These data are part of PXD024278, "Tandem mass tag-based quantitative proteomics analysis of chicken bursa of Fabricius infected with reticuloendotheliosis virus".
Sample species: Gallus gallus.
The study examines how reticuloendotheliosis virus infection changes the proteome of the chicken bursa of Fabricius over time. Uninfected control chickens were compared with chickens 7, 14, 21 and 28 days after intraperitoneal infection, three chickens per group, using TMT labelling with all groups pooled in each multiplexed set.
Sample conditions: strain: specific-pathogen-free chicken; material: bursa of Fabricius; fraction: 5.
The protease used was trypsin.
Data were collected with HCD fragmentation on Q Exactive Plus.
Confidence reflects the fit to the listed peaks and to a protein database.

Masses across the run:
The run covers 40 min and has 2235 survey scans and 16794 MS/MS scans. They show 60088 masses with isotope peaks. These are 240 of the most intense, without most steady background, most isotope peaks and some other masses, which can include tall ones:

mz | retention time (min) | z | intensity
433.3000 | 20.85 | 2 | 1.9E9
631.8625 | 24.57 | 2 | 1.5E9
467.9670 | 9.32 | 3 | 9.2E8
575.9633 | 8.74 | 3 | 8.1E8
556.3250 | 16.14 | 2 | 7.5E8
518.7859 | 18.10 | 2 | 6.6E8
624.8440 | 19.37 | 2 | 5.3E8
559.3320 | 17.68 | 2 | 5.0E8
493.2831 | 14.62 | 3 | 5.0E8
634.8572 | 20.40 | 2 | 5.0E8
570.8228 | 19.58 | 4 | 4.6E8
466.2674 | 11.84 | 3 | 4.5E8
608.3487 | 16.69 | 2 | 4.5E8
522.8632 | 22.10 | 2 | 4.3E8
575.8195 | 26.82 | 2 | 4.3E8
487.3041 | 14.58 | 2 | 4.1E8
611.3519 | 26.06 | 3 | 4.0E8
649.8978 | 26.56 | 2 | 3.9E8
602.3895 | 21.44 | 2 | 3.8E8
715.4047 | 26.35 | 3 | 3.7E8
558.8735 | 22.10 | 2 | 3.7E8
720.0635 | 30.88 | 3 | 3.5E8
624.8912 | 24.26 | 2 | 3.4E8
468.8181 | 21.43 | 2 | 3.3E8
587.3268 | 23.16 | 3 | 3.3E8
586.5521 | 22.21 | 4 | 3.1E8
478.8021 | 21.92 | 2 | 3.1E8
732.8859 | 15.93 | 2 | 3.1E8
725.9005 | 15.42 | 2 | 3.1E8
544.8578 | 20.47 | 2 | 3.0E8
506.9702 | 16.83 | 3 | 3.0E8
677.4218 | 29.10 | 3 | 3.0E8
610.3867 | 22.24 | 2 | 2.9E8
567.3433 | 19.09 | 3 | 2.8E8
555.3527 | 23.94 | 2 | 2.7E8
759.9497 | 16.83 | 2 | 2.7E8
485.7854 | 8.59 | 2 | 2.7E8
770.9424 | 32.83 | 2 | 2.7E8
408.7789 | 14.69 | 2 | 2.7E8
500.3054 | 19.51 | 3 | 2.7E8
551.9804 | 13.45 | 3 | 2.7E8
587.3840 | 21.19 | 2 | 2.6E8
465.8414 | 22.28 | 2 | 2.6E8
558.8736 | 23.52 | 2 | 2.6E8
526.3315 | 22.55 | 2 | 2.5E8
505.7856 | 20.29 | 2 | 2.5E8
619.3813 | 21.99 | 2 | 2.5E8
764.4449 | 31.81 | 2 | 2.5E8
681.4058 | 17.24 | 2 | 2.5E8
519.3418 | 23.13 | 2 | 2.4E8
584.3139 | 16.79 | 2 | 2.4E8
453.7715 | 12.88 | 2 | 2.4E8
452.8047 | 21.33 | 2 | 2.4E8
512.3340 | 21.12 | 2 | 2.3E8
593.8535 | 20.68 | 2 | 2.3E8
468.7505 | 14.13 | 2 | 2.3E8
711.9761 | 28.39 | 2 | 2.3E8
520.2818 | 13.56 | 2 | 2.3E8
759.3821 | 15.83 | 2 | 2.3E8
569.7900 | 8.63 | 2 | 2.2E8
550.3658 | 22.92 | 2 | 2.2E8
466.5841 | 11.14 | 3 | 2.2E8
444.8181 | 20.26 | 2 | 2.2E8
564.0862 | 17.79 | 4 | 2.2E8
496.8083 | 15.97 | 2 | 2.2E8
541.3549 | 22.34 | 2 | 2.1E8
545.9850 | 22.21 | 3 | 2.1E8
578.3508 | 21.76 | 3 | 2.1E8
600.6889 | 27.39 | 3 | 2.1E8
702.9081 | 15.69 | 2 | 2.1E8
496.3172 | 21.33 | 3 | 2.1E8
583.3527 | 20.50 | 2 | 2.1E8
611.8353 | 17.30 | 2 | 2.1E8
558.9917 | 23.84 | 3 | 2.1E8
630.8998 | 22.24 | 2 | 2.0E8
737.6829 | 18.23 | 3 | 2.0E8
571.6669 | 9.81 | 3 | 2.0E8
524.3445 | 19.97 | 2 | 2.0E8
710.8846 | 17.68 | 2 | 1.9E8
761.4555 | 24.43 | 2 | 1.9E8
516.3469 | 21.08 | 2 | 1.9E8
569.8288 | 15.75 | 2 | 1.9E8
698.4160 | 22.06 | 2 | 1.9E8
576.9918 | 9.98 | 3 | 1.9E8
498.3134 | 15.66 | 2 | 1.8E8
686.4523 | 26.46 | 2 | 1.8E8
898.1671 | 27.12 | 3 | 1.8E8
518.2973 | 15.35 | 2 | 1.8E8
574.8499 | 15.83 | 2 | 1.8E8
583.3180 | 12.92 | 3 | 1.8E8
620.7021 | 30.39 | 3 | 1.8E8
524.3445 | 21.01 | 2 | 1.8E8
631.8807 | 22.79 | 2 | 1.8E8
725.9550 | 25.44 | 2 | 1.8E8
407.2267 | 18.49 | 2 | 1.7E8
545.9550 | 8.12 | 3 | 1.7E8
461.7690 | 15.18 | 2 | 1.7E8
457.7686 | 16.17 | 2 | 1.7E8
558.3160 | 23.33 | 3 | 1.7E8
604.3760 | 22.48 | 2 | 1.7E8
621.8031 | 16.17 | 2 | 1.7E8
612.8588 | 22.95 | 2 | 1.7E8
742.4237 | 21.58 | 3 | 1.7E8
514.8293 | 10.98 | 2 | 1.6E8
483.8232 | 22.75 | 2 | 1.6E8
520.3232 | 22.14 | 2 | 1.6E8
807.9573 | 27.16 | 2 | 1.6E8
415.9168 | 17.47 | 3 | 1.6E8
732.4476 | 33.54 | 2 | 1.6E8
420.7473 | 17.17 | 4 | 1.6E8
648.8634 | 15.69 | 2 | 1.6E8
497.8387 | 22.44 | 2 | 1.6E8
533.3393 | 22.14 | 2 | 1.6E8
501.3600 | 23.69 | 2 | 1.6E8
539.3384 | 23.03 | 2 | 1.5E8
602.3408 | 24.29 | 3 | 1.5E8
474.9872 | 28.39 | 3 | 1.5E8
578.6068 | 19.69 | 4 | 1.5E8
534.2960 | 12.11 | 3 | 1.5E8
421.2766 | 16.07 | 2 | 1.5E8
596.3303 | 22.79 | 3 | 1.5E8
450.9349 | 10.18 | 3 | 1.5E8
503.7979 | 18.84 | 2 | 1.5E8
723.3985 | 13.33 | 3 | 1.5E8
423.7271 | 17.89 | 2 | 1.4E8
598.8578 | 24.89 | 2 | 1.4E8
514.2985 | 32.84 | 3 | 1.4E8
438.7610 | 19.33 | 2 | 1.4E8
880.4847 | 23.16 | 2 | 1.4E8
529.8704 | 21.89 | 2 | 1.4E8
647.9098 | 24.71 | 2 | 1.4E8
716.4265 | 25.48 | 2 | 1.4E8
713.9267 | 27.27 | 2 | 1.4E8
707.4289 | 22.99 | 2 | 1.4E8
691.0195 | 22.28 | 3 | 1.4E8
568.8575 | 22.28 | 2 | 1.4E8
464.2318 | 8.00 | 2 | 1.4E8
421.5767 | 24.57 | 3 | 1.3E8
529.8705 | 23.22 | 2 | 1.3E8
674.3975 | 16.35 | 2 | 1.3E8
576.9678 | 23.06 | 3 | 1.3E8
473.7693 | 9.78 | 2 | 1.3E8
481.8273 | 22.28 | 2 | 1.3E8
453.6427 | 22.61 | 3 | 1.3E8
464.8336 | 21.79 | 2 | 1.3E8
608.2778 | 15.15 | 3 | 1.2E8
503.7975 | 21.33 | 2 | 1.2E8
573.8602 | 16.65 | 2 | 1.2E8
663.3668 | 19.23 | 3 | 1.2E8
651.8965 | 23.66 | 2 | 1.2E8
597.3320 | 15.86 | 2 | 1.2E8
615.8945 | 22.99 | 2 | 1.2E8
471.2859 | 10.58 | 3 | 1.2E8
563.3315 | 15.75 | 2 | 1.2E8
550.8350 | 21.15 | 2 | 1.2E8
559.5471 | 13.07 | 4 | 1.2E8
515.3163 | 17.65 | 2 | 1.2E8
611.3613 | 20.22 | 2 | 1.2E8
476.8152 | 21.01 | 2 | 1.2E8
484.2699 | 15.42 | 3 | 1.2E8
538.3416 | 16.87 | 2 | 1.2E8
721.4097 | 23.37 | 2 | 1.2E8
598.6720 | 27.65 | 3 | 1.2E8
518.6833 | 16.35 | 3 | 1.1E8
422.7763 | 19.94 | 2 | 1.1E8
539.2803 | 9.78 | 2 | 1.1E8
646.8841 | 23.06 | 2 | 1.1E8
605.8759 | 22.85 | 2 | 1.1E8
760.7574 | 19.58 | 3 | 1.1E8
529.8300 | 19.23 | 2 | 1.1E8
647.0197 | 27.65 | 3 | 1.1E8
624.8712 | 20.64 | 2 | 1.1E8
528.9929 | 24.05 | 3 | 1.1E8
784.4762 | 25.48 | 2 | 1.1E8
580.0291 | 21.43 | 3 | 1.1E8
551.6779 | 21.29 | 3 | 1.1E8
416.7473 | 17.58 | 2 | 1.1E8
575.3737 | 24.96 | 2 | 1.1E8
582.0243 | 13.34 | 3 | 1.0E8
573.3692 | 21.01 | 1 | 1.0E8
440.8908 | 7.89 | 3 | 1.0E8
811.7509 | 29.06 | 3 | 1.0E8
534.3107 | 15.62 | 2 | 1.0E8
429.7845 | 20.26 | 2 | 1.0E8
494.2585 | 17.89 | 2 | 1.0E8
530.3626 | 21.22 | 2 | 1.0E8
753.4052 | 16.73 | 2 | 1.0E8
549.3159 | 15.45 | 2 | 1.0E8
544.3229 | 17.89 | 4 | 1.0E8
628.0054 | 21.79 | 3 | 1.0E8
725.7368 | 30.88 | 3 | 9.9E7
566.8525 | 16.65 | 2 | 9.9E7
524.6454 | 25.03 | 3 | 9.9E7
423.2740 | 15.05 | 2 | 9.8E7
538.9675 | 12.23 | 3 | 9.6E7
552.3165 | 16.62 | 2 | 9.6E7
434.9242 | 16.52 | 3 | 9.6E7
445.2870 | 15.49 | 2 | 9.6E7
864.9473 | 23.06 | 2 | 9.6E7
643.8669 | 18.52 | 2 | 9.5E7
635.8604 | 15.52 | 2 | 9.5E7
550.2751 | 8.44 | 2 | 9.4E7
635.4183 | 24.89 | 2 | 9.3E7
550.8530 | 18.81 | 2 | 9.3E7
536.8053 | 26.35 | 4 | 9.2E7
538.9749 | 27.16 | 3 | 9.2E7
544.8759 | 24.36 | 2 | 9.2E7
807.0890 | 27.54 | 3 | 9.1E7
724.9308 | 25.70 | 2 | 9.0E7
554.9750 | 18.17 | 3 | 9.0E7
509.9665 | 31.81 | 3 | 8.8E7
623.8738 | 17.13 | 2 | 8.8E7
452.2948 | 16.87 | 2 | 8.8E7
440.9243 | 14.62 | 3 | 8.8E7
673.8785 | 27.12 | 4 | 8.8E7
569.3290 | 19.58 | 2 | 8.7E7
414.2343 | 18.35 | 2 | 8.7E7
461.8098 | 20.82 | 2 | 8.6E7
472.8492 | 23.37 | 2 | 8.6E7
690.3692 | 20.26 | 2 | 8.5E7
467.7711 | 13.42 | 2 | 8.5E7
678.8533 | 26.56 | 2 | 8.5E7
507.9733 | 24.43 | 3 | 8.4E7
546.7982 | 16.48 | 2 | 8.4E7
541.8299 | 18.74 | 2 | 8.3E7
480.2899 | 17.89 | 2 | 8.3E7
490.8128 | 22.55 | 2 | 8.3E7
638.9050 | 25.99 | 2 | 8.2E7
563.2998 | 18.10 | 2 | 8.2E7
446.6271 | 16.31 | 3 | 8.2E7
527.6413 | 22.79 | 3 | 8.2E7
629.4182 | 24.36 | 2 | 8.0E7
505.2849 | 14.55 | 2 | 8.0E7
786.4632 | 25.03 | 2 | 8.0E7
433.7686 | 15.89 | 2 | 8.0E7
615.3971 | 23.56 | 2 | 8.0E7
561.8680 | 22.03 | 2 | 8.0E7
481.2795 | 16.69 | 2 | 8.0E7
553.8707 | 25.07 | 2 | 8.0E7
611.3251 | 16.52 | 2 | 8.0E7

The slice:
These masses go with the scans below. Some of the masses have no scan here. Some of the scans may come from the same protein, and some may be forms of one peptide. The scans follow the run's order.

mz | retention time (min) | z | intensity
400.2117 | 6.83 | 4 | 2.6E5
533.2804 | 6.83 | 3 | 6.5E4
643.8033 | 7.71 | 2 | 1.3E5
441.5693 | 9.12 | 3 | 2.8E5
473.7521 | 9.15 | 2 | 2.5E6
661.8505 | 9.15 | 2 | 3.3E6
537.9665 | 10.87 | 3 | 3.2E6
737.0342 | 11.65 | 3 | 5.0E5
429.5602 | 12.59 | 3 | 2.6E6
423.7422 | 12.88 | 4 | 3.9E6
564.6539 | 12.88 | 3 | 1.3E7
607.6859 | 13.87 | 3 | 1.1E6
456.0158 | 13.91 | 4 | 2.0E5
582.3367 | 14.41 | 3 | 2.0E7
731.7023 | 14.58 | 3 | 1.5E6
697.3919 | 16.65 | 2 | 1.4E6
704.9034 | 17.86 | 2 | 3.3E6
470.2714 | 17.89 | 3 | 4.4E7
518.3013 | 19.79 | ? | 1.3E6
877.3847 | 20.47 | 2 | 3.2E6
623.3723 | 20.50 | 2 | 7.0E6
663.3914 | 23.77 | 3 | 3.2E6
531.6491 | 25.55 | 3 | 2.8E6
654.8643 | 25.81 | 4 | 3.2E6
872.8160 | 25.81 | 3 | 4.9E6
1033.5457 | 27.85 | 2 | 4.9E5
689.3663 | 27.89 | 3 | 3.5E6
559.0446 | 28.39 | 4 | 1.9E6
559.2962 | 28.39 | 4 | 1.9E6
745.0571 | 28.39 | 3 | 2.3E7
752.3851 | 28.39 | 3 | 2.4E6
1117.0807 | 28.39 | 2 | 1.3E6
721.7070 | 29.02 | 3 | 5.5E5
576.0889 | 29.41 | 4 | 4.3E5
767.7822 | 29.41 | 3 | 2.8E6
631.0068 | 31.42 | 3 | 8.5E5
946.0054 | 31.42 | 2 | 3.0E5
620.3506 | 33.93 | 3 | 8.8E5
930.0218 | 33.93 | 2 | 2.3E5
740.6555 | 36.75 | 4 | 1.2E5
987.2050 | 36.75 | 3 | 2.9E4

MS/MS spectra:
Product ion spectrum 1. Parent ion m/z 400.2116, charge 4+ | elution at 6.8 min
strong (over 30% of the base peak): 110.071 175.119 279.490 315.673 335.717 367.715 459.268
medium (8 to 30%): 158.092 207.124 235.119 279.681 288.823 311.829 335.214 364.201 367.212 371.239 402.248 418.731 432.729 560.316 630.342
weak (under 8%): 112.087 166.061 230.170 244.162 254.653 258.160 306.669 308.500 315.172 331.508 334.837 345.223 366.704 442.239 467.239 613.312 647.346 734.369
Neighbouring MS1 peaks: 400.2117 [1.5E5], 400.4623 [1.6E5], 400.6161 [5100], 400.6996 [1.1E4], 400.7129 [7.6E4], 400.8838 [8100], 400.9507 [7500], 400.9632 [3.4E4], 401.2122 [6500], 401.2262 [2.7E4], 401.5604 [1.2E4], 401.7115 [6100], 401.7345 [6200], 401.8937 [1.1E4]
Rank 1: (tmt)-REDPHSSTGGGLR [confident, 99%]
Matched peaks:
175.119  y1
345.223  y3
402.248  y4
459.268  y5
560.316  y6
647.346  y7
258.160  b2(2+)
630.342  b3
315.673  b3(2+)
364.201  b4(2+)
432.729  b5(2+)
288.823  b5(3+)
158.092  y1-NH3
442.239  y5-NH3
315.172  y7-H2O(2+)
613.312  b3-NH3
306.669  b3-H2O(2+)
467.239  b6-H2O(2+)
207.124  internal-PH-CO
235.119  internal-PH
110.071  imm(H)
112.087  imm(R-NH3)
230.170  whole tag

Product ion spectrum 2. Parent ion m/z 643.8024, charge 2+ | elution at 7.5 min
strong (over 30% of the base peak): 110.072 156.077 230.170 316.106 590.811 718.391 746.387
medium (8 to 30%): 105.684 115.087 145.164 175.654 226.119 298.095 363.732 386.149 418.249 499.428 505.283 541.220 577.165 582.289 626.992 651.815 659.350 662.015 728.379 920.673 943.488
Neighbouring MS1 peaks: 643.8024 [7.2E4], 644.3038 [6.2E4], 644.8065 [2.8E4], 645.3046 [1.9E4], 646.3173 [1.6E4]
Rank 1: (tmt)-STSPGSPQC(cam)H [confident, 99%]
Matched peaks:
156.077  y1
316.106  y2
541.220  y4
418.249  b2
505.283  b3
659.350  b5
746.387  b6
298.095  y2-H2O
728.379  b6-H2O
718.391  a6
226.119  internal-PQ
386.149  internal-PQC(cam)
110.072  imm(H)
230.170  whole tag

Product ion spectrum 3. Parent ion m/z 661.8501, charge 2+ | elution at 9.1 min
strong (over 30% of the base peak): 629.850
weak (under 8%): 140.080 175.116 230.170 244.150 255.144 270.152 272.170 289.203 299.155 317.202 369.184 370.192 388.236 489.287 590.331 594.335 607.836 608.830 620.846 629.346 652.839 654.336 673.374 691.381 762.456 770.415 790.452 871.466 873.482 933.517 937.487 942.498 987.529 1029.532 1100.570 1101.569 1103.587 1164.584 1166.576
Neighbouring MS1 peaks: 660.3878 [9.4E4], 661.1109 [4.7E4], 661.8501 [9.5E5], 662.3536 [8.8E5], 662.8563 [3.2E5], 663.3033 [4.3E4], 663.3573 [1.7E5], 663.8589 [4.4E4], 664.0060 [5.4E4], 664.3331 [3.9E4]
Rank 1: (tmt)-SATTTVM(ox)NPR [confident, 99%]
Matched peaks:
175.116  y1
272.170  y2
317.202  b1
388.236  b2
489.287  b3
590.331  b4
691.381  b5
790.452  b6
937.487  b7
255.144  y2-NH3
369.184  y3-NH3
770.415  y7-CH4SO
871.466  y8-CH4SO
942.498  y9-CH4SO
673.374  b5-H2O
873.482  b7-CH4SO
987.529  b8-CH4SO
289.203  a1
762.456  a6
629.850  parent-CH4SO(2+)
652.839  parent-H2O(2+)
230.170  whole tag

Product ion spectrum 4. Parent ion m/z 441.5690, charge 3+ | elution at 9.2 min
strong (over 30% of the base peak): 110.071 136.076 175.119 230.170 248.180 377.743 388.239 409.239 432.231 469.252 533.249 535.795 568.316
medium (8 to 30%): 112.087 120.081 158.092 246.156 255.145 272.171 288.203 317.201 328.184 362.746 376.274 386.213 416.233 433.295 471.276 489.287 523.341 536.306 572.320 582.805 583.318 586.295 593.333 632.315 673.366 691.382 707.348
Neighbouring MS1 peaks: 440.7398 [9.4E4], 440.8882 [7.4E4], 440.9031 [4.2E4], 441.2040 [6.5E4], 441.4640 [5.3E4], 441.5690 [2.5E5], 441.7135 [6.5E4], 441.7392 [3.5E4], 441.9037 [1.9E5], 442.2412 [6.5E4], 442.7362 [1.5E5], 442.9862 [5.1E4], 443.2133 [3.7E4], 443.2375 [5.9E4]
Same neutral mass as scan 3, at another charge and at about the same time. The peaks in common include that scan's b1, b2, b3, b5, y1 and y2.
Rank 1: (tmt)-SATTTVM(ox)NPR [confident, 99%]
Matched peaks:
175.119  y1
272.171  y2
386.213  y3
533.249  y4
632.315  y5
317.201  b1
388.239  b2
489.287  b3
691.382  b5
158.092  y1-NH3
255.145  y2-NH3
469.252  y4-CH4SO
568.316  y5-CH4SO
471.276  b3-H2O
572.320  b4-H2O
673.366  b5-H2O
112.087  imm(R-NH3)
230.170  whole tag

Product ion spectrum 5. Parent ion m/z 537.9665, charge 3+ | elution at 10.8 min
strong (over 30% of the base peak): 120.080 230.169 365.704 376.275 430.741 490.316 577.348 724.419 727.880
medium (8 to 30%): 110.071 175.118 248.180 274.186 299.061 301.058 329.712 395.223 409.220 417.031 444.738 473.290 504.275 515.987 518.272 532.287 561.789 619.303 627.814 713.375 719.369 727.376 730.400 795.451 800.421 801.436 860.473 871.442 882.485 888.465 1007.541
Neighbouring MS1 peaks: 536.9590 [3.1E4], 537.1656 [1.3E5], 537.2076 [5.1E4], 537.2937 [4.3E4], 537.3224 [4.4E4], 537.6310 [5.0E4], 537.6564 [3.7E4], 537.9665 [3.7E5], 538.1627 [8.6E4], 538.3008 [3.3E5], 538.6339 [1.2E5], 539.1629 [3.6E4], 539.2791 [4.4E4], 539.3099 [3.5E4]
Rank 1: (tmt)-RTQDSAFSNK(tmt) [confident, 99%]
Matched peaks:
376.275  y1
490.316  y2
577.348  y3
724.419  y4
795.451  y5
882.485  y6
730.400  b4
365.704  b4(2+)
409.220  b5(2+)
888.465  b6
444.738  b6(2+)
518.272  b7(2+)
561.789  b8(2+)
473.290  y2-NH3
713.375  b4-NH3
871.442  b6-NH3
860.473  a6
532.287  parent-NH3(3+)
120.080  imm(F)
230.169  whole tag

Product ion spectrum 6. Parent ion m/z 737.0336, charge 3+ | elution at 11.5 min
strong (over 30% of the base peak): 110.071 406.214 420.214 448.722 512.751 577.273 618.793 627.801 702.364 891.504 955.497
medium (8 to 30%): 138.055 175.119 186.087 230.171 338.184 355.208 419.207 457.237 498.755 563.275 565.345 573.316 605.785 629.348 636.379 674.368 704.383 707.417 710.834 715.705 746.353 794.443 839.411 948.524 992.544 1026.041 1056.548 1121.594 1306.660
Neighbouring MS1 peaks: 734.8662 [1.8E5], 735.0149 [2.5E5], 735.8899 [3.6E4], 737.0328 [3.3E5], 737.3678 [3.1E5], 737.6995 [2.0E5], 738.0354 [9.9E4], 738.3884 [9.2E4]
Rank 1: (tmt)-QSQEHGQETPSAAPIPM(ox)R [confident, 99%]
Matched peaks:
175.119  y1
419.207  y3
629.348  y5
955.497  y9
1056.548  y10
573.316  b3
702.364  b4
839.411  b5
420.214  b5(2+)
448.722  b6(2+)
512.751  b7(2+)
577.273  b8(2+)
627.801  b9(2+)
355.208  y3-CH4SO
565.345  y5-CH4SO
636.379  y6-CH4SO
707.417  y7-CH4SO
891.504  y9-CH4SO
992.544  y10-CH4SO
1121.594  y11-CH4SO
618.793  b9-H2O(2+)
710.834  b11-H2O(2+)
746.353  b12-H2O(2+)
674.368  a4
186.087  internal-GQ
110.071  imm(H)
230.171  whole tag

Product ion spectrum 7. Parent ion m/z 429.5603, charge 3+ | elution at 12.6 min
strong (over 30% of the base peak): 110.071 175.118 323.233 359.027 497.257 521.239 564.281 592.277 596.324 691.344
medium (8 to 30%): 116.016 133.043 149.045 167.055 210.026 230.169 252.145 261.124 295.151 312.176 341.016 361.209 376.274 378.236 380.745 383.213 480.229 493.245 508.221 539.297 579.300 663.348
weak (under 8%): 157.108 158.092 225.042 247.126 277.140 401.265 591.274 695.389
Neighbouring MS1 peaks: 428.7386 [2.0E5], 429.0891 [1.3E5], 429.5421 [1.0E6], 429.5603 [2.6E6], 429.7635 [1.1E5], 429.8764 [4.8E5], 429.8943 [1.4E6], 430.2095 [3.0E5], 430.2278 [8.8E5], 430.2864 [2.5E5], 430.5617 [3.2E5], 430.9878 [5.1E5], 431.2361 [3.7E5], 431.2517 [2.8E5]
Rank 1: (tmt)-MC(cam)AVVNAHR [confident, 99%]
Matched peaks:
175.118  y1
312.176  y2
383.213  y3
497.257  y4
596.324  y5
695.389  y6
361.209  b1
521.239  b2
592.277  b3
691.344  b4
157.108  y1-H2O
158.092  y1-NH3
295.151  y2-NH3
480.229  y4-NH3
579.300  y5-NH3
493.245  a2
564.281  a3
663.348  a4
110.071  imm(H)
133.043  imm(C(cam))
230.169  whole tag

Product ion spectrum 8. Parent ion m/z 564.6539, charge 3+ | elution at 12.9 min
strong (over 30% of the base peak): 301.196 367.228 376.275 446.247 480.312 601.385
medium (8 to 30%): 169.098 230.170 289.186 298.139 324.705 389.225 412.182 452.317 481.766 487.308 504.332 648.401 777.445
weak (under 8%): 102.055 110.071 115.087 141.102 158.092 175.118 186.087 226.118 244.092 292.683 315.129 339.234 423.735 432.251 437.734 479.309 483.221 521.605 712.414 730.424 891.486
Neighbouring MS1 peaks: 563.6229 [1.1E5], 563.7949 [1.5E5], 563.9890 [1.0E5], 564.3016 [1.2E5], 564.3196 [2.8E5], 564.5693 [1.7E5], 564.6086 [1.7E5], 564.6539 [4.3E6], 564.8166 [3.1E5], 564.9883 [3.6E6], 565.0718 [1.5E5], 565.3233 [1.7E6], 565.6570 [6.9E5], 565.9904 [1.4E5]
Rank 1: (tmt)-HIPAENAEPQK(tmt) [confident, 99%]
Matched peaks:
376.275  y1
504.332  y2
601.385  y3
301.196  y3(2+)
730.424  y4
367.228  b1
480.312  b2
289.186  b3(2+)
648.401  b4
324.705  b4(2+)
777.445  b5
389.225  b5(2+)
891.486  b6
446.247  b6(2+)
481.766  b7(2+)
487.308  y2-NH3
292.683  y3-NH3(2+)
712.414  y4-H2O
437.734  b6-NH3(2+)
339.234  a1
452.317  a2
141.102  internal-PA-CO
158.092  internal-NA-CO
169.098  internal-PA
186.087  internal-NA
226.118  internal-PQ
244.092  internal-EN
298.139  internal-PAE
315.129  internal-AEN
412.182  internal-PAEN
483.221  internal-PAENA
102.055  imm(E)
110.071  imm(H)
230.170  whole tag

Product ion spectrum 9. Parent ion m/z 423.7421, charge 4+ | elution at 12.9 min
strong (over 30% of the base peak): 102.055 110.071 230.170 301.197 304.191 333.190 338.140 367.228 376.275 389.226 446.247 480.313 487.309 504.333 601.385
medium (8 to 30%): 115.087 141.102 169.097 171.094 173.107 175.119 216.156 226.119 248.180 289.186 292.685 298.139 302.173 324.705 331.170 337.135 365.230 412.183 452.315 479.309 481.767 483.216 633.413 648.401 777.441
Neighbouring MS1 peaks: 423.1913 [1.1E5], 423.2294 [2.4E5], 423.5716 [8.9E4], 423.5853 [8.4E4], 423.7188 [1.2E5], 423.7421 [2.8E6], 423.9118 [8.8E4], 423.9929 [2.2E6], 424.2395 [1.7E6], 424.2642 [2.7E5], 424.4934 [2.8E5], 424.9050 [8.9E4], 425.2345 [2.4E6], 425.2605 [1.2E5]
Same neutral mass as scan 8, at another charge and at about the same time. The peaks in common include that scan's b5, b5(2+), b6(2+), b7(2+), y1, y2, y3 and y3(2+).
Rank 1: (tmt)-HIPAENAEPQK(tmt) [confident, 99%]
Matched peaks:
376.275  y1
504.333  y2
601.385  y3
301.197  y3(2+)
367.228  b1
480.313  b2
289.186  b3(2+)
648.401  b4
324.705  b4(2+)
777.441  b5
389.226  b5(2+)
446.247  b6(2+)
481.767  b7(2+)
487.309  y2-NH3
292.685  y3-NH3(2+)
452.315  a2
141.102  internal-PA-CO
169.097  internal-PA
226.119  internal-PQ
298.139  internal-PAE
412.183  internal-PAEN
483.216  internal-PAENA
102.055  imm(E)
110.071  imm(H)
230.170  whole tag

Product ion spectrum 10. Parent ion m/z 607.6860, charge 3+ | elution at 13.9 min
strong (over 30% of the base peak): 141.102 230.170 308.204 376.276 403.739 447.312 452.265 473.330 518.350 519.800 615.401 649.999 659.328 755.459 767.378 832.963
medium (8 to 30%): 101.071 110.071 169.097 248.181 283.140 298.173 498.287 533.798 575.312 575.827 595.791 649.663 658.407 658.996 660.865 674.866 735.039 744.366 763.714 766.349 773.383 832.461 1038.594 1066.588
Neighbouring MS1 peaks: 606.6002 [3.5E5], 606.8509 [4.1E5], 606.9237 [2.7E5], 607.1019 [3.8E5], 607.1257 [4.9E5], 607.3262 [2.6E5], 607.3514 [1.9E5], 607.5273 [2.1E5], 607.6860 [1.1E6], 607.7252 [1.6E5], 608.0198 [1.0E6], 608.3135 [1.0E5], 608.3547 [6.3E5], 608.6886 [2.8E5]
Rank 1: (tmt)-ERPPPPYPGQPK(tmt) [confident, 99%]
Matched peaks:
376.276  y1
473.330  y2
658.407  y4
755.459  y5
403.739  b5(2+)
452.265  b6(2+)
1066.588  b7
533.798  b7(2+)
674.866  b10(2+)
498.287  b2-NH3
298.173  b3-NH3(2+)
1038.594  a7
283.140  internal-PGQ
101.071  imm(Q)
230.170  whole tag

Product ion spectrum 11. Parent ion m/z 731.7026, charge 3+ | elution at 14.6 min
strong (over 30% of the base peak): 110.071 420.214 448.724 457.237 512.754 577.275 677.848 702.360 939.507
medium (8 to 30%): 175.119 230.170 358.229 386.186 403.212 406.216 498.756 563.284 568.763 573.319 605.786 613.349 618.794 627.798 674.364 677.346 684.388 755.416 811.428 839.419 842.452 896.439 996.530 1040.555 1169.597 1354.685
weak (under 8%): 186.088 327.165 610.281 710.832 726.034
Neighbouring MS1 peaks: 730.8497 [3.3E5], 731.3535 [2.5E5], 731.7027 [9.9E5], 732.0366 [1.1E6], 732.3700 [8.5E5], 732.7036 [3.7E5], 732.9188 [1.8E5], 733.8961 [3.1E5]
Against scan 6, this peptide measures about 15.99 Da lighter. Shared peaks include scan 6's b4, b5, b5(2+), b6(2+), b7(2+), b8(2+), b9(2+) and y1. Shifted by that mass: that scan's y3 to 403.212, y5 to 613.349, y9 to 939.507, y10 to 1040.555.
Rank 1: (tmt)-QSQEHGQETPSAAPIPMR [confident, 99%]
Matched peaks:
175.119  y1
403.212  y3
613.349  y5
684.388  y6
755.416  y7
842.452  y8
939.507  y9
1040.555  y10
1169.597  y11
1354.685  y13
677.848  y13(2+)
358.229  b1
573.319  b3
702.360  b4
839.419  b5
420.214  b5(2+)
896.439  b6
448.724  b6(2+)
512.754  b7(2+)
577.275  b8(2+)
627.798  b9(2+)
386.186  y3-NH3
568.763  b8-NH3(2+)
618.794  b9-H2O(2+)
710.832  b11-H2O(2+)
674.364  a4
811.428  a5
186.088  internal-GQ
327.165  internal-PSAA
110.071  imm(H)
230.170  whole tag

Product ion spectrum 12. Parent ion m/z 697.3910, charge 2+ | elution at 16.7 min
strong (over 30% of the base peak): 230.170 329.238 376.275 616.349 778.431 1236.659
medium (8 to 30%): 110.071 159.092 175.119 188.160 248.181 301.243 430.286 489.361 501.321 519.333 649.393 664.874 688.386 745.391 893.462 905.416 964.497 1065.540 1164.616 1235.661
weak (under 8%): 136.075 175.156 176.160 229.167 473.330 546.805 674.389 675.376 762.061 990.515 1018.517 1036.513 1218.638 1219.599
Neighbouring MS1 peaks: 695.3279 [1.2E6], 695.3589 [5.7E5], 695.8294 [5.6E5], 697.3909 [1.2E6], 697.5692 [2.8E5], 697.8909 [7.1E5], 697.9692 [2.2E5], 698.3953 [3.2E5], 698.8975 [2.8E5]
Rank 1: (tmt)-VTAN(deam)EC(cam)IK(tmt) [confident, 99%]
Matched peaks:
376.275  y1
489.361  y2
649.393  y3
778.431  y4
893.462  y5
964.497  y6
1065.540  y7
329.238  b1
430.286  b2
501.321  b3
616.349  b4
745.391  b5
905.416  b6
1018.517  b7
301.243  a1
473.330  a3
990.515  a7
688.386  parent-H2O(2+)
230.170  whole tag

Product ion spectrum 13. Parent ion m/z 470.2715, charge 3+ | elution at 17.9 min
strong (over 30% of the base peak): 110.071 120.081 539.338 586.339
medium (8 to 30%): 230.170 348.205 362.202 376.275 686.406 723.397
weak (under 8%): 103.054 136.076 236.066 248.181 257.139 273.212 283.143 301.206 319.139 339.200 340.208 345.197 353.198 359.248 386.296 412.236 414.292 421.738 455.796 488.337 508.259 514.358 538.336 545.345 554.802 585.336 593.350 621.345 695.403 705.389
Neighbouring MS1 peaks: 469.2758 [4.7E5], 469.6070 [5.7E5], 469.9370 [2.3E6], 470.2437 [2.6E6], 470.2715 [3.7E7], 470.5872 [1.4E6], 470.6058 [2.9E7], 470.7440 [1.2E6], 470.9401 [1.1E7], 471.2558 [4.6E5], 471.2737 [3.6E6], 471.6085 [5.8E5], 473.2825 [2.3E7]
Rank 1: (tmt)-AIGDHFYK(tmt) [confident, 99%]
Matched peaks:
376.275  y1
539.338  y2
686.406  y3
412.236  y4(2+)
554.802  y7(2+)
301.206  b1
414.292  b2
586.339  b4
723.397  b5
362.202  b5(2+)
359.248  y1-NH3
705.389  b5-H2O
353.198  b5-H2O(2+)
508.259  b7-H2O(2+)
273.212  a1
386.296  a2
695.403  a5
110.071  imm(H)
120.081  imm(F)
136.076  imm(Y)
230.170  whole tag

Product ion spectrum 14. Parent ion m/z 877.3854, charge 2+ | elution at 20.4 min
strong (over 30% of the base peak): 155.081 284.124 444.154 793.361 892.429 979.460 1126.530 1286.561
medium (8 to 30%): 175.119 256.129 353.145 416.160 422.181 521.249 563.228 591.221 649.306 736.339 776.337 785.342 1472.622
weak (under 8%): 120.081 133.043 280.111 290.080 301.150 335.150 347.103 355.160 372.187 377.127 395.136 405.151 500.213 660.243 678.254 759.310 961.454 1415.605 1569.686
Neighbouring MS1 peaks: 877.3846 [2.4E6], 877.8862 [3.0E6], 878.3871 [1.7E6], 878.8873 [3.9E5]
Rank 1: (ac)-AAPGEC(cam)FSVGSQVSC(cam)R [confident, 99%]
Matched peaks:
175.119  y1
335.150  y2
422.181  y3
521.249  y4
649.306  y5
736.339  y6
793.361  y7
892.429  y8
979.460  y9
1126.530  y10
1286.561  y11
1415.605  y12
1472.622  y13
1569.686  y14
785.342  y14(2+)
405.151  y3-NH3
776.337  y7-NH3
961.454  y9-H2O
155.081  internal-PG
284.124  internal-PGE
290.080  internal-EC(cam)
347.103  internal-GEC(cam)
355.160  internal-APGE
372.187  internal-VGSQ
377.127  internal-C(cam)FS-H2O
395.136  internal-C(cam)FS
444.154  internal-PGEC(cam)
591.221  internal-PGEC(cam)F
678.254  internal-PGEC(cam)FS
120.081  imm(F)
133.043  imm(C(cam))

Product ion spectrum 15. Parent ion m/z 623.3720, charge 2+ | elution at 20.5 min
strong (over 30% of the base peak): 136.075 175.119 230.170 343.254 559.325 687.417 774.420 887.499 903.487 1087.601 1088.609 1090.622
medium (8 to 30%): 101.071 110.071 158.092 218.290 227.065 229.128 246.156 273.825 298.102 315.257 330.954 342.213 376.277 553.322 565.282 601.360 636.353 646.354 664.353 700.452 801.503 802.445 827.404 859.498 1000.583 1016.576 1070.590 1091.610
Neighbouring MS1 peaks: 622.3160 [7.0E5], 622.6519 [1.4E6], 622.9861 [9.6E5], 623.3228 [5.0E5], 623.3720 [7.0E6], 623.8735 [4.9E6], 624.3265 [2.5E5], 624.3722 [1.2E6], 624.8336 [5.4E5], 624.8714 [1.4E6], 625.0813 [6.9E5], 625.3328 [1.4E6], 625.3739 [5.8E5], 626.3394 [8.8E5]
Rank 1: (tmt)-LTDSQILAR [confident, 99%]
Matched peaks:
175.119  y1
246.156  y2
687.417  y6
802.445  y7
903.487  y8
343.254  b1
559.325  b3
646.354  b4
774.420  b5
887.499  b6
1000.583  b7
158.092  y1-NH3
229.128  y2-NH3
342.213  y3-NH3
315.257  a1
101.071  imm(Q)
230.170  whole tag

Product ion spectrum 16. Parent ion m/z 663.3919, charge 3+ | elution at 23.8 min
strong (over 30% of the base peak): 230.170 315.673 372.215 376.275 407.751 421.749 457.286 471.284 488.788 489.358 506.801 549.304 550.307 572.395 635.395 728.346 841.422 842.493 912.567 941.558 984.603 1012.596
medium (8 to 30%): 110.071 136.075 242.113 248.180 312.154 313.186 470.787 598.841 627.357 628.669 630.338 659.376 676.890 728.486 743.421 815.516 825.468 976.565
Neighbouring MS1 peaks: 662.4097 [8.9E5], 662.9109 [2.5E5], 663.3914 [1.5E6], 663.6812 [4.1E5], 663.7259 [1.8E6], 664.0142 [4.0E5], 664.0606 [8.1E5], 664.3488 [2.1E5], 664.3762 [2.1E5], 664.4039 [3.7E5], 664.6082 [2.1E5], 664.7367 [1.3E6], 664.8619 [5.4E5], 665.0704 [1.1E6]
Rank 1: (tmt)-REDLVVAPSGVM(ox)LK(tmt) [confident, 99%]
Matched peaks:
376.275  y1
489.358  y2
976.565  y7
488.788  y7(2+)
630.338  b3
315.673  b3(2+)
743.421  b4
372.215  b4(2+)
842.493  b5
421.749  b5(2+)
941.558  b6
471.284  b6(2+)
1012.596  b7
506.801  b7(2+)
598.841  b9(2+)
627.357  b10(2+)
676.890  b11(2+)
572.395  y3-CH4SO
728.486  y5-CH4SO
815.516  y6-CH4SO
912.567  y7-CH4SO
825.468  b5-NH3
984.603  a7
242.113  internal-PSG
230.170  whole tag

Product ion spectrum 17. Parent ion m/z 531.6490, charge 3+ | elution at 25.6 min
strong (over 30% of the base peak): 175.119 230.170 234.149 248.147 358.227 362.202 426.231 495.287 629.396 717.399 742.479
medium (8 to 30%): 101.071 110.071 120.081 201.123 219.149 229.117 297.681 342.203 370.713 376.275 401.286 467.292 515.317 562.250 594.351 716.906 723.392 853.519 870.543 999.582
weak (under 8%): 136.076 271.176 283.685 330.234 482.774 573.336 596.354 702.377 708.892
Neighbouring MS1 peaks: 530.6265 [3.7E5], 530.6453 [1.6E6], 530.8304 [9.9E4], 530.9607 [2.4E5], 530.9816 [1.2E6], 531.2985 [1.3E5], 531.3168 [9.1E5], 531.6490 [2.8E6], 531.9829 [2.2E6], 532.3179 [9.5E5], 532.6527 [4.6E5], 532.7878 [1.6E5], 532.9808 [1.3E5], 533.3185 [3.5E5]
Rank 1: (tmt)-QHVEQLVELIR [confident, 99%]
Matched peaks:
175.119  y1
401.286  y3
629.396  y5
742.479  y6
870.543  y7
999.582  y8
358.227  b1
495.287  b2
248.147  b2(2+)
594.351  b3
297.681  b3(2+)
723.392  b4
362.202  b4(2+)
426.231  b5(2+)
482.774  b6(2+)
271.176  y2-NH3
853.519  y7-NH3
330.234  a1
467.292  a2
201.123  internal-VE-CO
229.117  internal-VE
342.203  internal-LVE
101.071  imm(Q)
110.071  imm(H)
230.170  whole tag

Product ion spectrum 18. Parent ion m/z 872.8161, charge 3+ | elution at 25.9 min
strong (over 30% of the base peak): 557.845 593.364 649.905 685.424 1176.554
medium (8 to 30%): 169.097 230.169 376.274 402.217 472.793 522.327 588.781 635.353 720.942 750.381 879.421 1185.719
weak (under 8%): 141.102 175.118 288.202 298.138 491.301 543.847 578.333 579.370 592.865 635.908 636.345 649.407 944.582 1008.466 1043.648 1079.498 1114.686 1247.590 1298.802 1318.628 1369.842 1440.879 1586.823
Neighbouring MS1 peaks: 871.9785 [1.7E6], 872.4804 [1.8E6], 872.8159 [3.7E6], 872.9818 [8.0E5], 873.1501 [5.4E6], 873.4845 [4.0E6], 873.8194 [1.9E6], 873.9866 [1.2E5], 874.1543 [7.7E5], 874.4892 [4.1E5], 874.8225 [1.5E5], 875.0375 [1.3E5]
Rank 1: (tmt)-K(tmt)LEDVAALAAPAEEN(deam)GSDK(tmt) [confident, 99%]
Matched peaks:
376.274  y1
491.301  y2
578.333  y3
635.353  y4
750.381  y5
879.421  y6
1008.466  y7
1079.498  y8
1176.554  y9
588.781  y9(2+)
1247.590  y10
1318.628  y11
944.582  b4
472.793  b4(2+)
1043.648  b5
522.327  b5(2+)
1114.686  b6
557.845  b6(2+)
1185.719  b7
593.364  b7(2+)
1298.802  b8
649.905  b8(2+)
1369.842  b9
685.424  b9(2+)
1440.879  b10
720.942  b10(2+)
141.102  internal-AP-CO
169.097  internal-AP
298.138  internal-PAE
230.169  whole tag

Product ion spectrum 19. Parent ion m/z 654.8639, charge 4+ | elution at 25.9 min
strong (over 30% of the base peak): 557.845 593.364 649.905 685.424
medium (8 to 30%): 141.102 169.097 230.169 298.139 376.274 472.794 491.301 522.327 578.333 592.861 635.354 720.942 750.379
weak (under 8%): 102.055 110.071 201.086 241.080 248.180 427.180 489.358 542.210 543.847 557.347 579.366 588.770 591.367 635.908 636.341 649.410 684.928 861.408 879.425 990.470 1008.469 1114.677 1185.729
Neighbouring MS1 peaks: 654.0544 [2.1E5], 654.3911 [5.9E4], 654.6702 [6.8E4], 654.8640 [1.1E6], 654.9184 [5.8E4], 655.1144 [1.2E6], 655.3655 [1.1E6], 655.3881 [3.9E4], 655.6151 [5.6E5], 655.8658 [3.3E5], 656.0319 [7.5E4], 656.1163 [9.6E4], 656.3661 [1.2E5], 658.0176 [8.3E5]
Same neutral mass as scan 18, in a different charge state and at about the same time. Shared peaks include scan 18's b10(2+), y1, y2, y3, y4, y5, y6 and y7.
Rank 1: (tmt)-K(tmt)LEDVAALAAPAEEN(deam)GSDK(tmt) [confident, 98%]
Matched peaks:
376.274  y1
491.301  y2
578.333  y3
635.354  y4
750.379  y5
879.425  y6
1008.469  y7
472.794  b4(2+)
522.327  b5(2+)
1114.677  b6
557.845  b6(2+)
1185.729  b7
593.364  b7(2+)
649.905  b8(2+)
685.424  b9(2+)
720.942  b10(2+)
861.408  y6-H2O
141.102  internal-AP-CO
169.097  internal-AP
201.086  internal-AE
298.139  internal-PAE
427.180  internal-PAEE
542.210  internal-PAEEN(deam)
102.055  imm(E)
230.169  whole tag

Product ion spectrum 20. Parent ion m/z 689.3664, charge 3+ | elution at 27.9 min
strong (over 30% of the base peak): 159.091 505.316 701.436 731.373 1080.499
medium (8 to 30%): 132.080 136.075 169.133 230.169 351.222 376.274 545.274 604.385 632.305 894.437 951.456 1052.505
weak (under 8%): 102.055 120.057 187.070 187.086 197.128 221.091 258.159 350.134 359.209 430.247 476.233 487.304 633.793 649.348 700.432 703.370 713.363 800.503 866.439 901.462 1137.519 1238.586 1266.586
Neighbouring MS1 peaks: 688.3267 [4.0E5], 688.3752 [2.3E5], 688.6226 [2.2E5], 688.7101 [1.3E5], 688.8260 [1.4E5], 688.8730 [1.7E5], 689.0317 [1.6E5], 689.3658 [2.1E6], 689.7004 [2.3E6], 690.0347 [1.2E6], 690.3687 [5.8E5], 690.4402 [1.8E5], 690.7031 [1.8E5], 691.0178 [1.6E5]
Rank 1: (tmt)-EADSVYGEWVPVEK(tmt) [confident, 99%]
Matched peaks:
376.274  y1
505.316  y2
604.385  y3
701.436  y4
351.222  y4(2+)
800.503  y5
359.209  b1
430.247  b2
545.274  b3
632.305  b4
731.373  b5
894.437  b6
951.456  b7
1080.499  b8
1266.586  b9
487.304  y2-H2O
713.363  b5-H2O
866.439  a6
1052.505  a8
1238.586  a9
169.133  internal-VP-CO
187.070  internal-AD
197.128  internal-VP
221.091  internal-YG
350.134  internal-YGE
102.055  imm(E)
136.075  imm(Y)
159.091  imm(W)
230.169  whole tag

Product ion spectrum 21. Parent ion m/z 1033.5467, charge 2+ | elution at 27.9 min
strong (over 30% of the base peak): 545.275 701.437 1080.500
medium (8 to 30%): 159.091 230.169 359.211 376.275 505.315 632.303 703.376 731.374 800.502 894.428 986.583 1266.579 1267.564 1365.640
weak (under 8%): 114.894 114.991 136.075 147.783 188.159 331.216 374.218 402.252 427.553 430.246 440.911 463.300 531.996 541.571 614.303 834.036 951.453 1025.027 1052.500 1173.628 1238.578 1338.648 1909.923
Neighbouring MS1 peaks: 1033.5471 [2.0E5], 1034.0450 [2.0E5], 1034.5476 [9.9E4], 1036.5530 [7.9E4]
Same neutral mass as scan 20, at another charge and at about the same time. Shared peaks include scan 20's b6, b7, b8, b9, y1, y2, y4 and y5.
Rank 1: (tmt)-EADSVYGEWVPVEK(tmt) [confident, 99%]
Matched peaks:
376.275  y1
505.315  y2
701.437  y4
800.502  y5
986.583  y6
359.211  b1
430.246  b2
545.275  b3
632.303  b4
731.374  b5
894.428  b6
951.453  b7
1080.500  b8
1266.579  b9
1365.640  b10
614.303  b4-H2O
331.216  a1
402.252  a2
703.376  a5
1052.500  a8
1238.578  a9
1025.027  parent-NH3(2+)
136.075  imm(Y)
159.091  imm(W)
230.169  whole tag

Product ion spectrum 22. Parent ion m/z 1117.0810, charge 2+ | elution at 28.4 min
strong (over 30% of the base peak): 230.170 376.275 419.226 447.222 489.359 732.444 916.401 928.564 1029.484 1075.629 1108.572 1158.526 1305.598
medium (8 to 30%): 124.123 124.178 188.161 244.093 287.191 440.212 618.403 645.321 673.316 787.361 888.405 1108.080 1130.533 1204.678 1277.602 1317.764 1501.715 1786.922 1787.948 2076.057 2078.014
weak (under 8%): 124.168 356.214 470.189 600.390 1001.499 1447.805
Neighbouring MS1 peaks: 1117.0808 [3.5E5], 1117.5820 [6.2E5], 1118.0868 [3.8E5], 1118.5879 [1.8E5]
Rank 1: (tmt)-GC(cam)PENEIEFPVNEIK(tmt) [confident, 99%]
Matched peaks:
376.275  y1
489.359  y2
618.403  y3
732.444  y4
928.564  y6
1075.629  y7
1204.678  y8
1317.764  y9
287.191  b1
447.222  b2
673.316  b4
787.361  b5
916.401  b6
1029.484  b7
1158.526  b8
1305.598  b9
1501.715  b11
600.390  y3-H2O
419.226  a2
645.321  a4
888.405  a6
1130.533  a8
1277.602  a9
1108.080  parent-H2O(2+)
1108.572  parent-NH3(2+)
244.093  internal-EN
440.212  internal-PVNE
470.189  internal-PENE
230.170  whole tag

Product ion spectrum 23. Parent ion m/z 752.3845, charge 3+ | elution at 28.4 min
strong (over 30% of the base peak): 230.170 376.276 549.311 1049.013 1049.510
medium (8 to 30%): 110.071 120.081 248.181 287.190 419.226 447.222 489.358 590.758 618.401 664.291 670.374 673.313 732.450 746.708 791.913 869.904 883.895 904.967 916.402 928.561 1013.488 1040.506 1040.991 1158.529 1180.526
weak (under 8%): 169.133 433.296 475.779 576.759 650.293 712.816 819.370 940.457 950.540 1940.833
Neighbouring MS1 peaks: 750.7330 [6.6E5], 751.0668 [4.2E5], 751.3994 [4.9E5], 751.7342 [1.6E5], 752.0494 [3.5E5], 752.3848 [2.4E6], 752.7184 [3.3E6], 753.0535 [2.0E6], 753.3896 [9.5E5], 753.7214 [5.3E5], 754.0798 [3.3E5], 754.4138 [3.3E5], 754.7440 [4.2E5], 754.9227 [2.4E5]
Rank 1: not identified

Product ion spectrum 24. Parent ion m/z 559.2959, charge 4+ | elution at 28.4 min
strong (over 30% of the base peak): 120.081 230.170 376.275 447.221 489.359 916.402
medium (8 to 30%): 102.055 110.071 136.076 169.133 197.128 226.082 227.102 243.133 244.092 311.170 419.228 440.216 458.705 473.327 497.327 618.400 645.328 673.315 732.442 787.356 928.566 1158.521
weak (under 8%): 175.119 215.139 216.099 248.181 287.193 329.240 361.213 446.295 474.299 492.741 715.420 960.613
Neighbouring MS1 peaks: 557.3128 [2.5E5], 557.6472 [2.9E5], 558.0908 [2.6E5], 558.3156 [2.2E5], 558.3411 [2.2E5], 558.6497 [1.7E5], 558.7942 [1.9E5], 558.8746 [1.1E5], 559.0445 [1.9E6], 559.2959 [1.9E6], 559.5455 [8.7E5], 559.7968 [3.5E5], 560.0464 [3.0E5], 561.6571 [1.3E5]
Rank 1: (tmt)-GC(cam)PENEIEFPVNEIK(tmt) via the M+1 peak [confident, 99%]
Matched peaks:
376.275  y1
489.359  y2
618.400  y3
732.442  y4
928.566  y6
287.193  b1
447.221  b2
673.315  b4
787.356  b5
916.402  b6
1158.521  b8
715.420  y4-NH3
419.228  a2
169.133  internal-PV-CO
197.128  internal-PV
215.139  internal-EI-CO
216.099  internal-EN-CO
226.082  internal-EN-H2O
227.102  internal-PE
243.133  internal-EI
244.092  internal-EN
311.170  internal-PVN
440.216  internal-PVNE
102.055  imm(E)
120.081  imm(F)
230.170  whole tag

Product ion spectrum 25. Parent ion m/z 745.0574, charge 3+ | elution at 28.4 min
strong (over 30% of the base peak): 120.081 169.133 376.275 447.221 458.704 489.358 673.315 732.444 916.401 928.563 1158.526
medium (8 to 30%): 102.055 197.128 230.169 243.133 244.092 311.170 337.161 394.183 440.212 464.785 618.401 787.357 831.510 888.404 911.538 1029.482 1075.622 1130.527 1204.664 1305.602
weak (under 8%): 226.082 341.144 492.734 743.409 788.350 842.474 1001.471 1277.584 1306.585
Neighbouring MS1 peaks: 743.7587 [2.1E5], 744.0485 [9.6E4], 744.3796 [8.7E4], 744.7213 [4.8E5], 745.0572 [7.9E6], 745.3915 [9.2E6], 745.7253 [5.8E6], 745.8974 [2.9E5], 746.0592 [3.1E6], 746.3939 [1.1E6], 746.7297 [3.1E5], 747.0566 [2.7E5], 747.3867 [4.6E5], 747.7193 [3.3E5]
Same neutral mass as scan 22, at another charge and at about the same time. The peaks in common include scan 22's b9, y1, y2, y3, y4, y6, y7 and y8.
Rank 1: (tmt)-GC(cam)PENEIEFPVNEIK(tmt) [confident, 99%]
Matched peaks:
376.275  y1
489.358  y2
618.401  y3
732.444  y4
831.510  y5
928.563  y6
464.785  y6(2+)
1075.622  y7
1204.664  y8
447.221  b2
673.315  b4
787.357  b5
916.401  b6
1029.482  b7
1158.526  b8
1305.602  b9
911.538  y6-NH3
888.404  a6
1130.527  a8
169.133  internal-PV-CO
197.128  internal-PV
226.082  internal-EN-H2O
243.133  internal-EI
244.092  internal-EN
311.170  internal-PVN
341.144  internal-PEN
440.212  internal-PVNE
102.055  imm(E)
120.081  imm(F)
230.169  whole tag

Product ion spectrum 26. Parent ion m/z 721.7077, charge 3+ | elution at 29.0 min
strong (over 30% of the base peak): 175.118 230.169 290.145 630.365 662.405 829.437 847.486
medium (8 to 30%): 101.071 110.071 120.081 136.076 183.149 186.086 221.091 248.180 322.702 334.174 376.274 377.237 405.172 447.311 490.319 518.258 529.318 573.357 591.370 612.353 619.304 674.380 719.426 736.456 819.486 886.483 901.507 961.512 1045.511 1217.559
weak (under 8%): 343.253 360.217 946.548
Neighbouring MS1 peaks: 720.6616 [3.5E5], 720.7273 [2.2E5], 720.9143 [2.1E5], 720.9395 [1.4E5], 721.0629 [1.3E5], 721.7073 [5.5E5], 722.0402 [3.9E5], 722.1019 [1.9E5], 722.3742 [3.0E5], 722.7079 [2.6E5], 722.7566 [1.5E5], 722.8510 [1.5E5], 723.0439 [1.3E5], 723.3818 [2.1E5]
Rank 1: (tmt)-FLTAGQVGDSEPLTLN(deam)DR [confident, 99%]
Matched peaks:
175.118  y1
290.145  y2
405.172  y3
518.258  y4
619.304  y5
829.437  y7
1045.511  y9
1217.559  y11
377.237  b1
490.319  b2
591.370  b3
662.405  b4
719.426  b5
847.486  b6
946.548  b7
573.357  b3-H2O
819.486  a6
186.086  internal-GQ
101.071  imm(Q)
120.081  imm(F)
230.169  whole tag

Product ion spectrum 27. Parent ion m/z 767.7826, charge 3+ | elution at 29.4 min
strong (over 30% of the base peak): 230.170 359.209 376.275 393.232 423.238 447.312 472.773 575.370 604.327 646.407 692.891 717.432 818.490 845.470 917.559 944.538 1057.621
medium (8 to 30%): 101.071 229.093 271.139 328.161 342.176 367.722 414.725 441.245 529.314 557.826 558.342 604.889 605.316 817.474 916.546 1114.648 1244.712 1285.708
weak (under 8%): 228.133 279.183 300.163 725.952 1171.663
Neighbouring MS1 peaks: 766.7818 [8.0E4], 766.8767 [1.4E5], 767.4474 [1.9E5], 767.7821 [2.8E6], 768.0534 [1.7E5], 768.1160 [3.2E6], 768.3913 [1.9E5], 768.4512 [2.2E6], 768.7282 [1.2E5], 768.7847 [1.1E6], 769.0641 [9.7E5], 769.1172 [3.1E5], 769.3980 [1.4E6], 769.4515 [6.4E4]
Rank 1: (tmt)-YPNLQVIGGNVVTAAQAK(tmt) [confident, 99%]
Matched peaks:
376.275  y1
447.312  y2
575.370  y3
646.407  y4
818.490  y6
917.559  y7
1244.712  y11
393.232  b1
604.327  b3
845.470  b5
944.538  b6
1057.621  b7
1114.648  b8
1171.663  b9
1285.708  b10
558.342  y3-NH3
817.474  a5
916.546  a6
228.133  internal-NL
229.093  internal-GGN
271.139  internal-GNV
328.161  internal-GGNV
342.176  internal-IGGN
101.071  imm(Q)
230.170  whole tag

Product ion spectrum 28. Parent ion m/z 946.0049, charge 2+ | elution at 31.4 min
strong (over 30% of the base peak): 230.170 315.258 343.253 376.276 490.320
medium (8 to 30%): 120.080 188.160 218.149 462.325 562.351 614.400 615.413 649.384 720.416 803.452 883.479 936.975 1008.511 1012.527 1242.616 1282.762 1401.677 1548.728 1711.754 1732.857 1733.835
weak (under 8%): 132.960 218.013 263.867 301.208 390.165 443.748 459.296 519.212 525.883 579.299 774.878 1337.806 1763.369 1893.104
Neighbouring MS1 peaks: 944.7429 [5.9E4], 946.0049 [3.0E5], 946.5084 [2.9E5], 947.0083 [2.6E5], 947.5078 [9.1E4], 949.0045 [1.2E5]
Rank 1: (tmt)-IFPYEEYASWK(tmt) [confident, 99%]
Matched peaks:
376.276  y1
562.351  y2
649.384  y3
720.416  y4
883.479  y5
1012.527  y6
1401.677  y9
1548.728  y10
774.878  y10(2+)
343.253  b1
490.320  b2
1008.511  b6
1242.616  b8
315.258  a1
462.325  a2
390.165  internal-PYE
120.080  imm(F)
230.170  whole tag

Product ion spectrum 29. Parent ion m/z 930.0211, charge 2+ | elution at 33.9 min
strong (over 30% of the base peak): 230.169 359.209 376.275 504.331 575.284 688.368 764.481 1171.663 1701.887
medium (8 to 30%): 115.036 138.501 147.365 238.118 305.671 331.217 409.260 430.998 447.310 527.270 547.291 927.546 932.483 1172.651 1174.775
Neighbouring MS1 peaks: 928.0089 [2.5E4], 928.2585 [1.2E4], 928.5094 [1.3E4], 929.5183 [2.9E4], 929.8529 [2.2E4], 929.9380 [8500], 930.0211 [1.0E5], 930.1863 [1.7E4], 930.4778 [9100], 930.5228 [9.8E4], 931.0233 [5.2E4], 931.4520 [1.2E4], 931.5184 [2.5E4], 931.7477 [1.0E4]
Rank 1: (tmt)-ESELPFYFLQK(tmt) [confident, 99%]
Matched peaks:
376.275  y1
504.331  y2
764.481  y4
927.546  y5
1171.663  y7
359.209  b1
575.284  b3
688.368  b4
932.483  b6
331.217  a1
547.291  a3
230.169  whole tag

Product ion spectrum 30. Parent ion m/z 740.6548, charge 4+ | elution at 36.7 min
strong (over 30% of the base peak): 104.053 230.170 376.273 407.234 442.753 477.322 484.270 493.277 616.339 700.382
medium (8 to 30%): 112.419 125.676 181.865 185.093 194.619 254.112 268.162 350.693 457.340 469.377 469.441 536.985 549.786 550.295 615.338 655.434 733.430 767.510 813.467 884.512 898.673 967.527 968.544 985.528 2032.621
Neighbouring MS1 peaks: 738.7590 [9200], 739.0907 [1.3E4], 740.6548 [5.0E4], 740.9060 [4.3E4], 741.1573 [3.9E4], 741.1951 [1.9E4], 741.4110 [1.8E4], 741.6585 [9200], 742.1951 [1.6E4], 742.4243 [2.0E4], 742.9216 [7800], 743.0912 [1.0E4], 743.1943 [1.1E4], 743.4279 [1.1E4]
Rank 1: (tmt)-AAAQELATMLLSMPAPSSVQQQTK(tmt) [fairly confident, 90%]
Matched peaks:
376.273  y1
477.322  y2
733.430  y4
616.339  y9(2+)
700.382  b5
813.467  b6
884.512  b7
967.527  b8-H2O
968.544  b8-NH3
185.093  internal-PS
104.053  imm(M)
230.170  whole tag

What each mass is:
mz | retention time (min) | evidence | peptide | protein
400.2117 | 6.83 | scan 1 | (tmt)-REDPHSSTGGGLR | GPKOW
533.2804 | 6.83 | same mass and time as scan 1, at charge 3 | (tmt)-REDPHSSTGGGLR | GPKOW
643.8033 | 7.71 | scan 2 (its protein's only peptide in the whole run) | (tmt)-STSPGSPQC(cam)H | DHRS12 (rests on one peptide)
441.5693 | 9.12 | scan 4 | (tmt)-SATTTVM(ox)NPR | ITGB2
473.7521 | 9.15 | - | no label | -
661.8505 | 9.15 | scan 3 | (tmt)-SATTTVM(ox)NPR | ITGB2
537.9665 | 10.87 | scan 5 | (tmt)-RTQDSAFSNK(tmt) | ITGB2
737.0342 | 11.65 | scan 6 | (tmt)-QSQEHGQETPSAAPIPM(ox)R | GPKOW
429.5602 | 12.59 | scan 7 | (tmt)-MC(cam)AVVNAHR | PMLL
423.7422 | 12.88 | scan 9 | (tmt)-HIPAENAEPQK(tmt) | SON
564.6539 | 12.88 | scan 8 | (tmt)-HIPAENAEPQK(tmt) | SON
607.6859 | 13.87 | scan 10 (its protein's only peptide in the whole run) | (tmt)-ERPPPPYPGQPK(tmt) | ARHGAP6 (rests on one peptide)
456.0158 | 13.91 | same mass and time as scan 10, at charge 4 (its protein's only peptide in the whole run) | (tmt)-ERPPPPYPGQPK(tmt) | ARHGAP6 (rests on one peptide)
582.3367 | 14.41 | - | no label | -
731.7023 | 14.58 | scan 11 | (tmt)-QSQEHGQETPSAAPIPMR | GPKOW
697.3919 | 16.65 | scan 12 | (tmt)-VTAN(deam)EC(cam)IK(tmt) | ITGB2
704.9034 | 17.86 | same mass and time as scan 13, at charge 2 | (tmt)-AIGDHFYK(tmt) | PPM1G
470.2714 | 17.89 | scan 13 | (tmt)-AIGDHFYK(tmt) | PPM1G
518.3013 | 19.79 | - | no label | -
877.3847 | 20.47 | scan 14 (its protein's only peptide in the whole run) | (ac)-AAPGEC(cam)FSVGSQVSC(cam)R | LSM12 (rests on one peptide)
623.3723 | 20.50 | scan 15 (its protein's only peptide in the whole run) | (tmt)-LTDSQILAR | RFC2 (rests on one peptide)
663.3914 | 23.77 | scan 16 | (tmt)-REDLVVAPSGVM(ox)LK(tmt) | IMPDH2
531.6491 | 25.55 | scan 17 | (tmt)-QHVEQLVELIR | PMLL
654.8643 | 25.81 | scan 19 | (tmt)-K(tmt)LEDVAALAAPAEEN(deam)GSDK(tmt) | PPM1G
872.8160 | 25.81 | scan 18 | (tmt)-K(tmt)LEDVAALAAPAEEN(deam)GSDK(tmt) | PPM1G
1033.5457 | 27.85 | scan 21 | (tmt)-EADSVYGEWVPVEK(tmt) | SON
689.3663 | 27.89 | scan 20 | (tmt)-EADSVYGEWVPVEK(tmt) | SON
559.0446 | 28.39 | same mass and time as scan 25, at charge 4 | (tmt)-GC(cam)PENEIEFPVNEIK(tmt) | ITGB2
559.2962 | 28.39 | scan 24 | (tmt)-GC(cam)PENEIEFPVNEIK(tmt) via the M+1 peak | ITGB2
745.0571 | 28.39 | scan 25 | (tmt)-GC(cam)PENEIEFPVNEIK(tmt) | ITGB2
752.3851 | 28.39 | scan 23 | no label | -
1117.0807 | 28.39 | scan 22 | (tmt)-GC(cam)PENEIEFPVNEIK(tmt) | ITGB2
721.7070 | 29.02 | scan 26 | (tmt)-FLTAGQVGDSEPLTLN(deam)DR | SON
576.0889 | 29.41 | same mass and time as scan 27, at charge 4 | (tmt)-YPNLQVIGGNVVTAAQAK(tmt) | IMPDH2
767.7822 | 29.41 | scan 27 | (tmt)-YPNLQVIGGNVVTAAQAK(tmt) | IMPDH2
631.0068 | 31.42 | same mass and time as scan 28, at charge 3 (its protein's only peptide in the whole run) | (tmt)-IFPYEEYASWK(tmt) | TGFBR2 (rests on one peptide)
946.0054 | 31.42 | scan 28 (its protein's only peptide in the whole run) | (tmt)-IFPYEEYASWK(tmt) | TGFBR2 (rests on one peptide)
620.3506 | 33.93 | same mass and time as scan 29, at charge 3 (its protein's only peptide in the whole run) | (tmt)-ESELPFYFLQK(tmt) | GVINP1 (rests on one peptide)
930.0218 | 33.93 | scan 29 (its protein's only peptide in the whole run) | (tmt)-ESELPFYFLQK(tmt) | GVINP1 (rests on one peptide)
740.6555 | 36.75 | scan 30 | (tmt)-AAAQELATMLLSMPAPSSVQQQTK(tmt) | UBR4
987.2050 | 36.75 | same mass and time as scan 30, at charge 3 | (tmt)-AAAQELATMLLSMPAPSSVQQQTK(tmt) | UBR4

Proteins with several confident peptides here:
- Scans 1, 6 and 11: 2 peptides of G-patch domain and KOW motifs-containing protein (GPKOW, A0A8V0XD71). These scans cover residues 132-149 and 234-246 of its 505 residues.
- Scans 3, 4, 5, 12, 22, 24 and 25: 4 peptides of Integrin beta (ITGB2, A0A8V0YJ29). These scans cover residues 103-127, 447-454 and 789-798 of its 802 residues.
- Scans 7 and 17: 2 peptides of Protein PML (PMLL, A0A8V0ZIY7). These scans cover residues 249-259 and 715-723 of its 767 residues.
- Scans 8, 9, 20, 21 and 26: 3 peptides of SON DNA and RNA binding protein (SON, A0A8V0YE42). These scans cover residues 666-676, 1354-1371 and 2226-2239 of its 2489 residues.
- Scans 13, 18 and 19: 2 peptides of protein-serine/threonine phosphatase (PPM1G, A0A8V0Y864). These scans cover residues 391-398 and 512-530 of its 536 residues.
- Scans 16 and 27: 2 peptides of Inosine-5'-monophosphate dehydrogenase (IMPDH2, A0A1D5PSI2). These scans cover residues 182-195 and 294-311 of its 538 residues.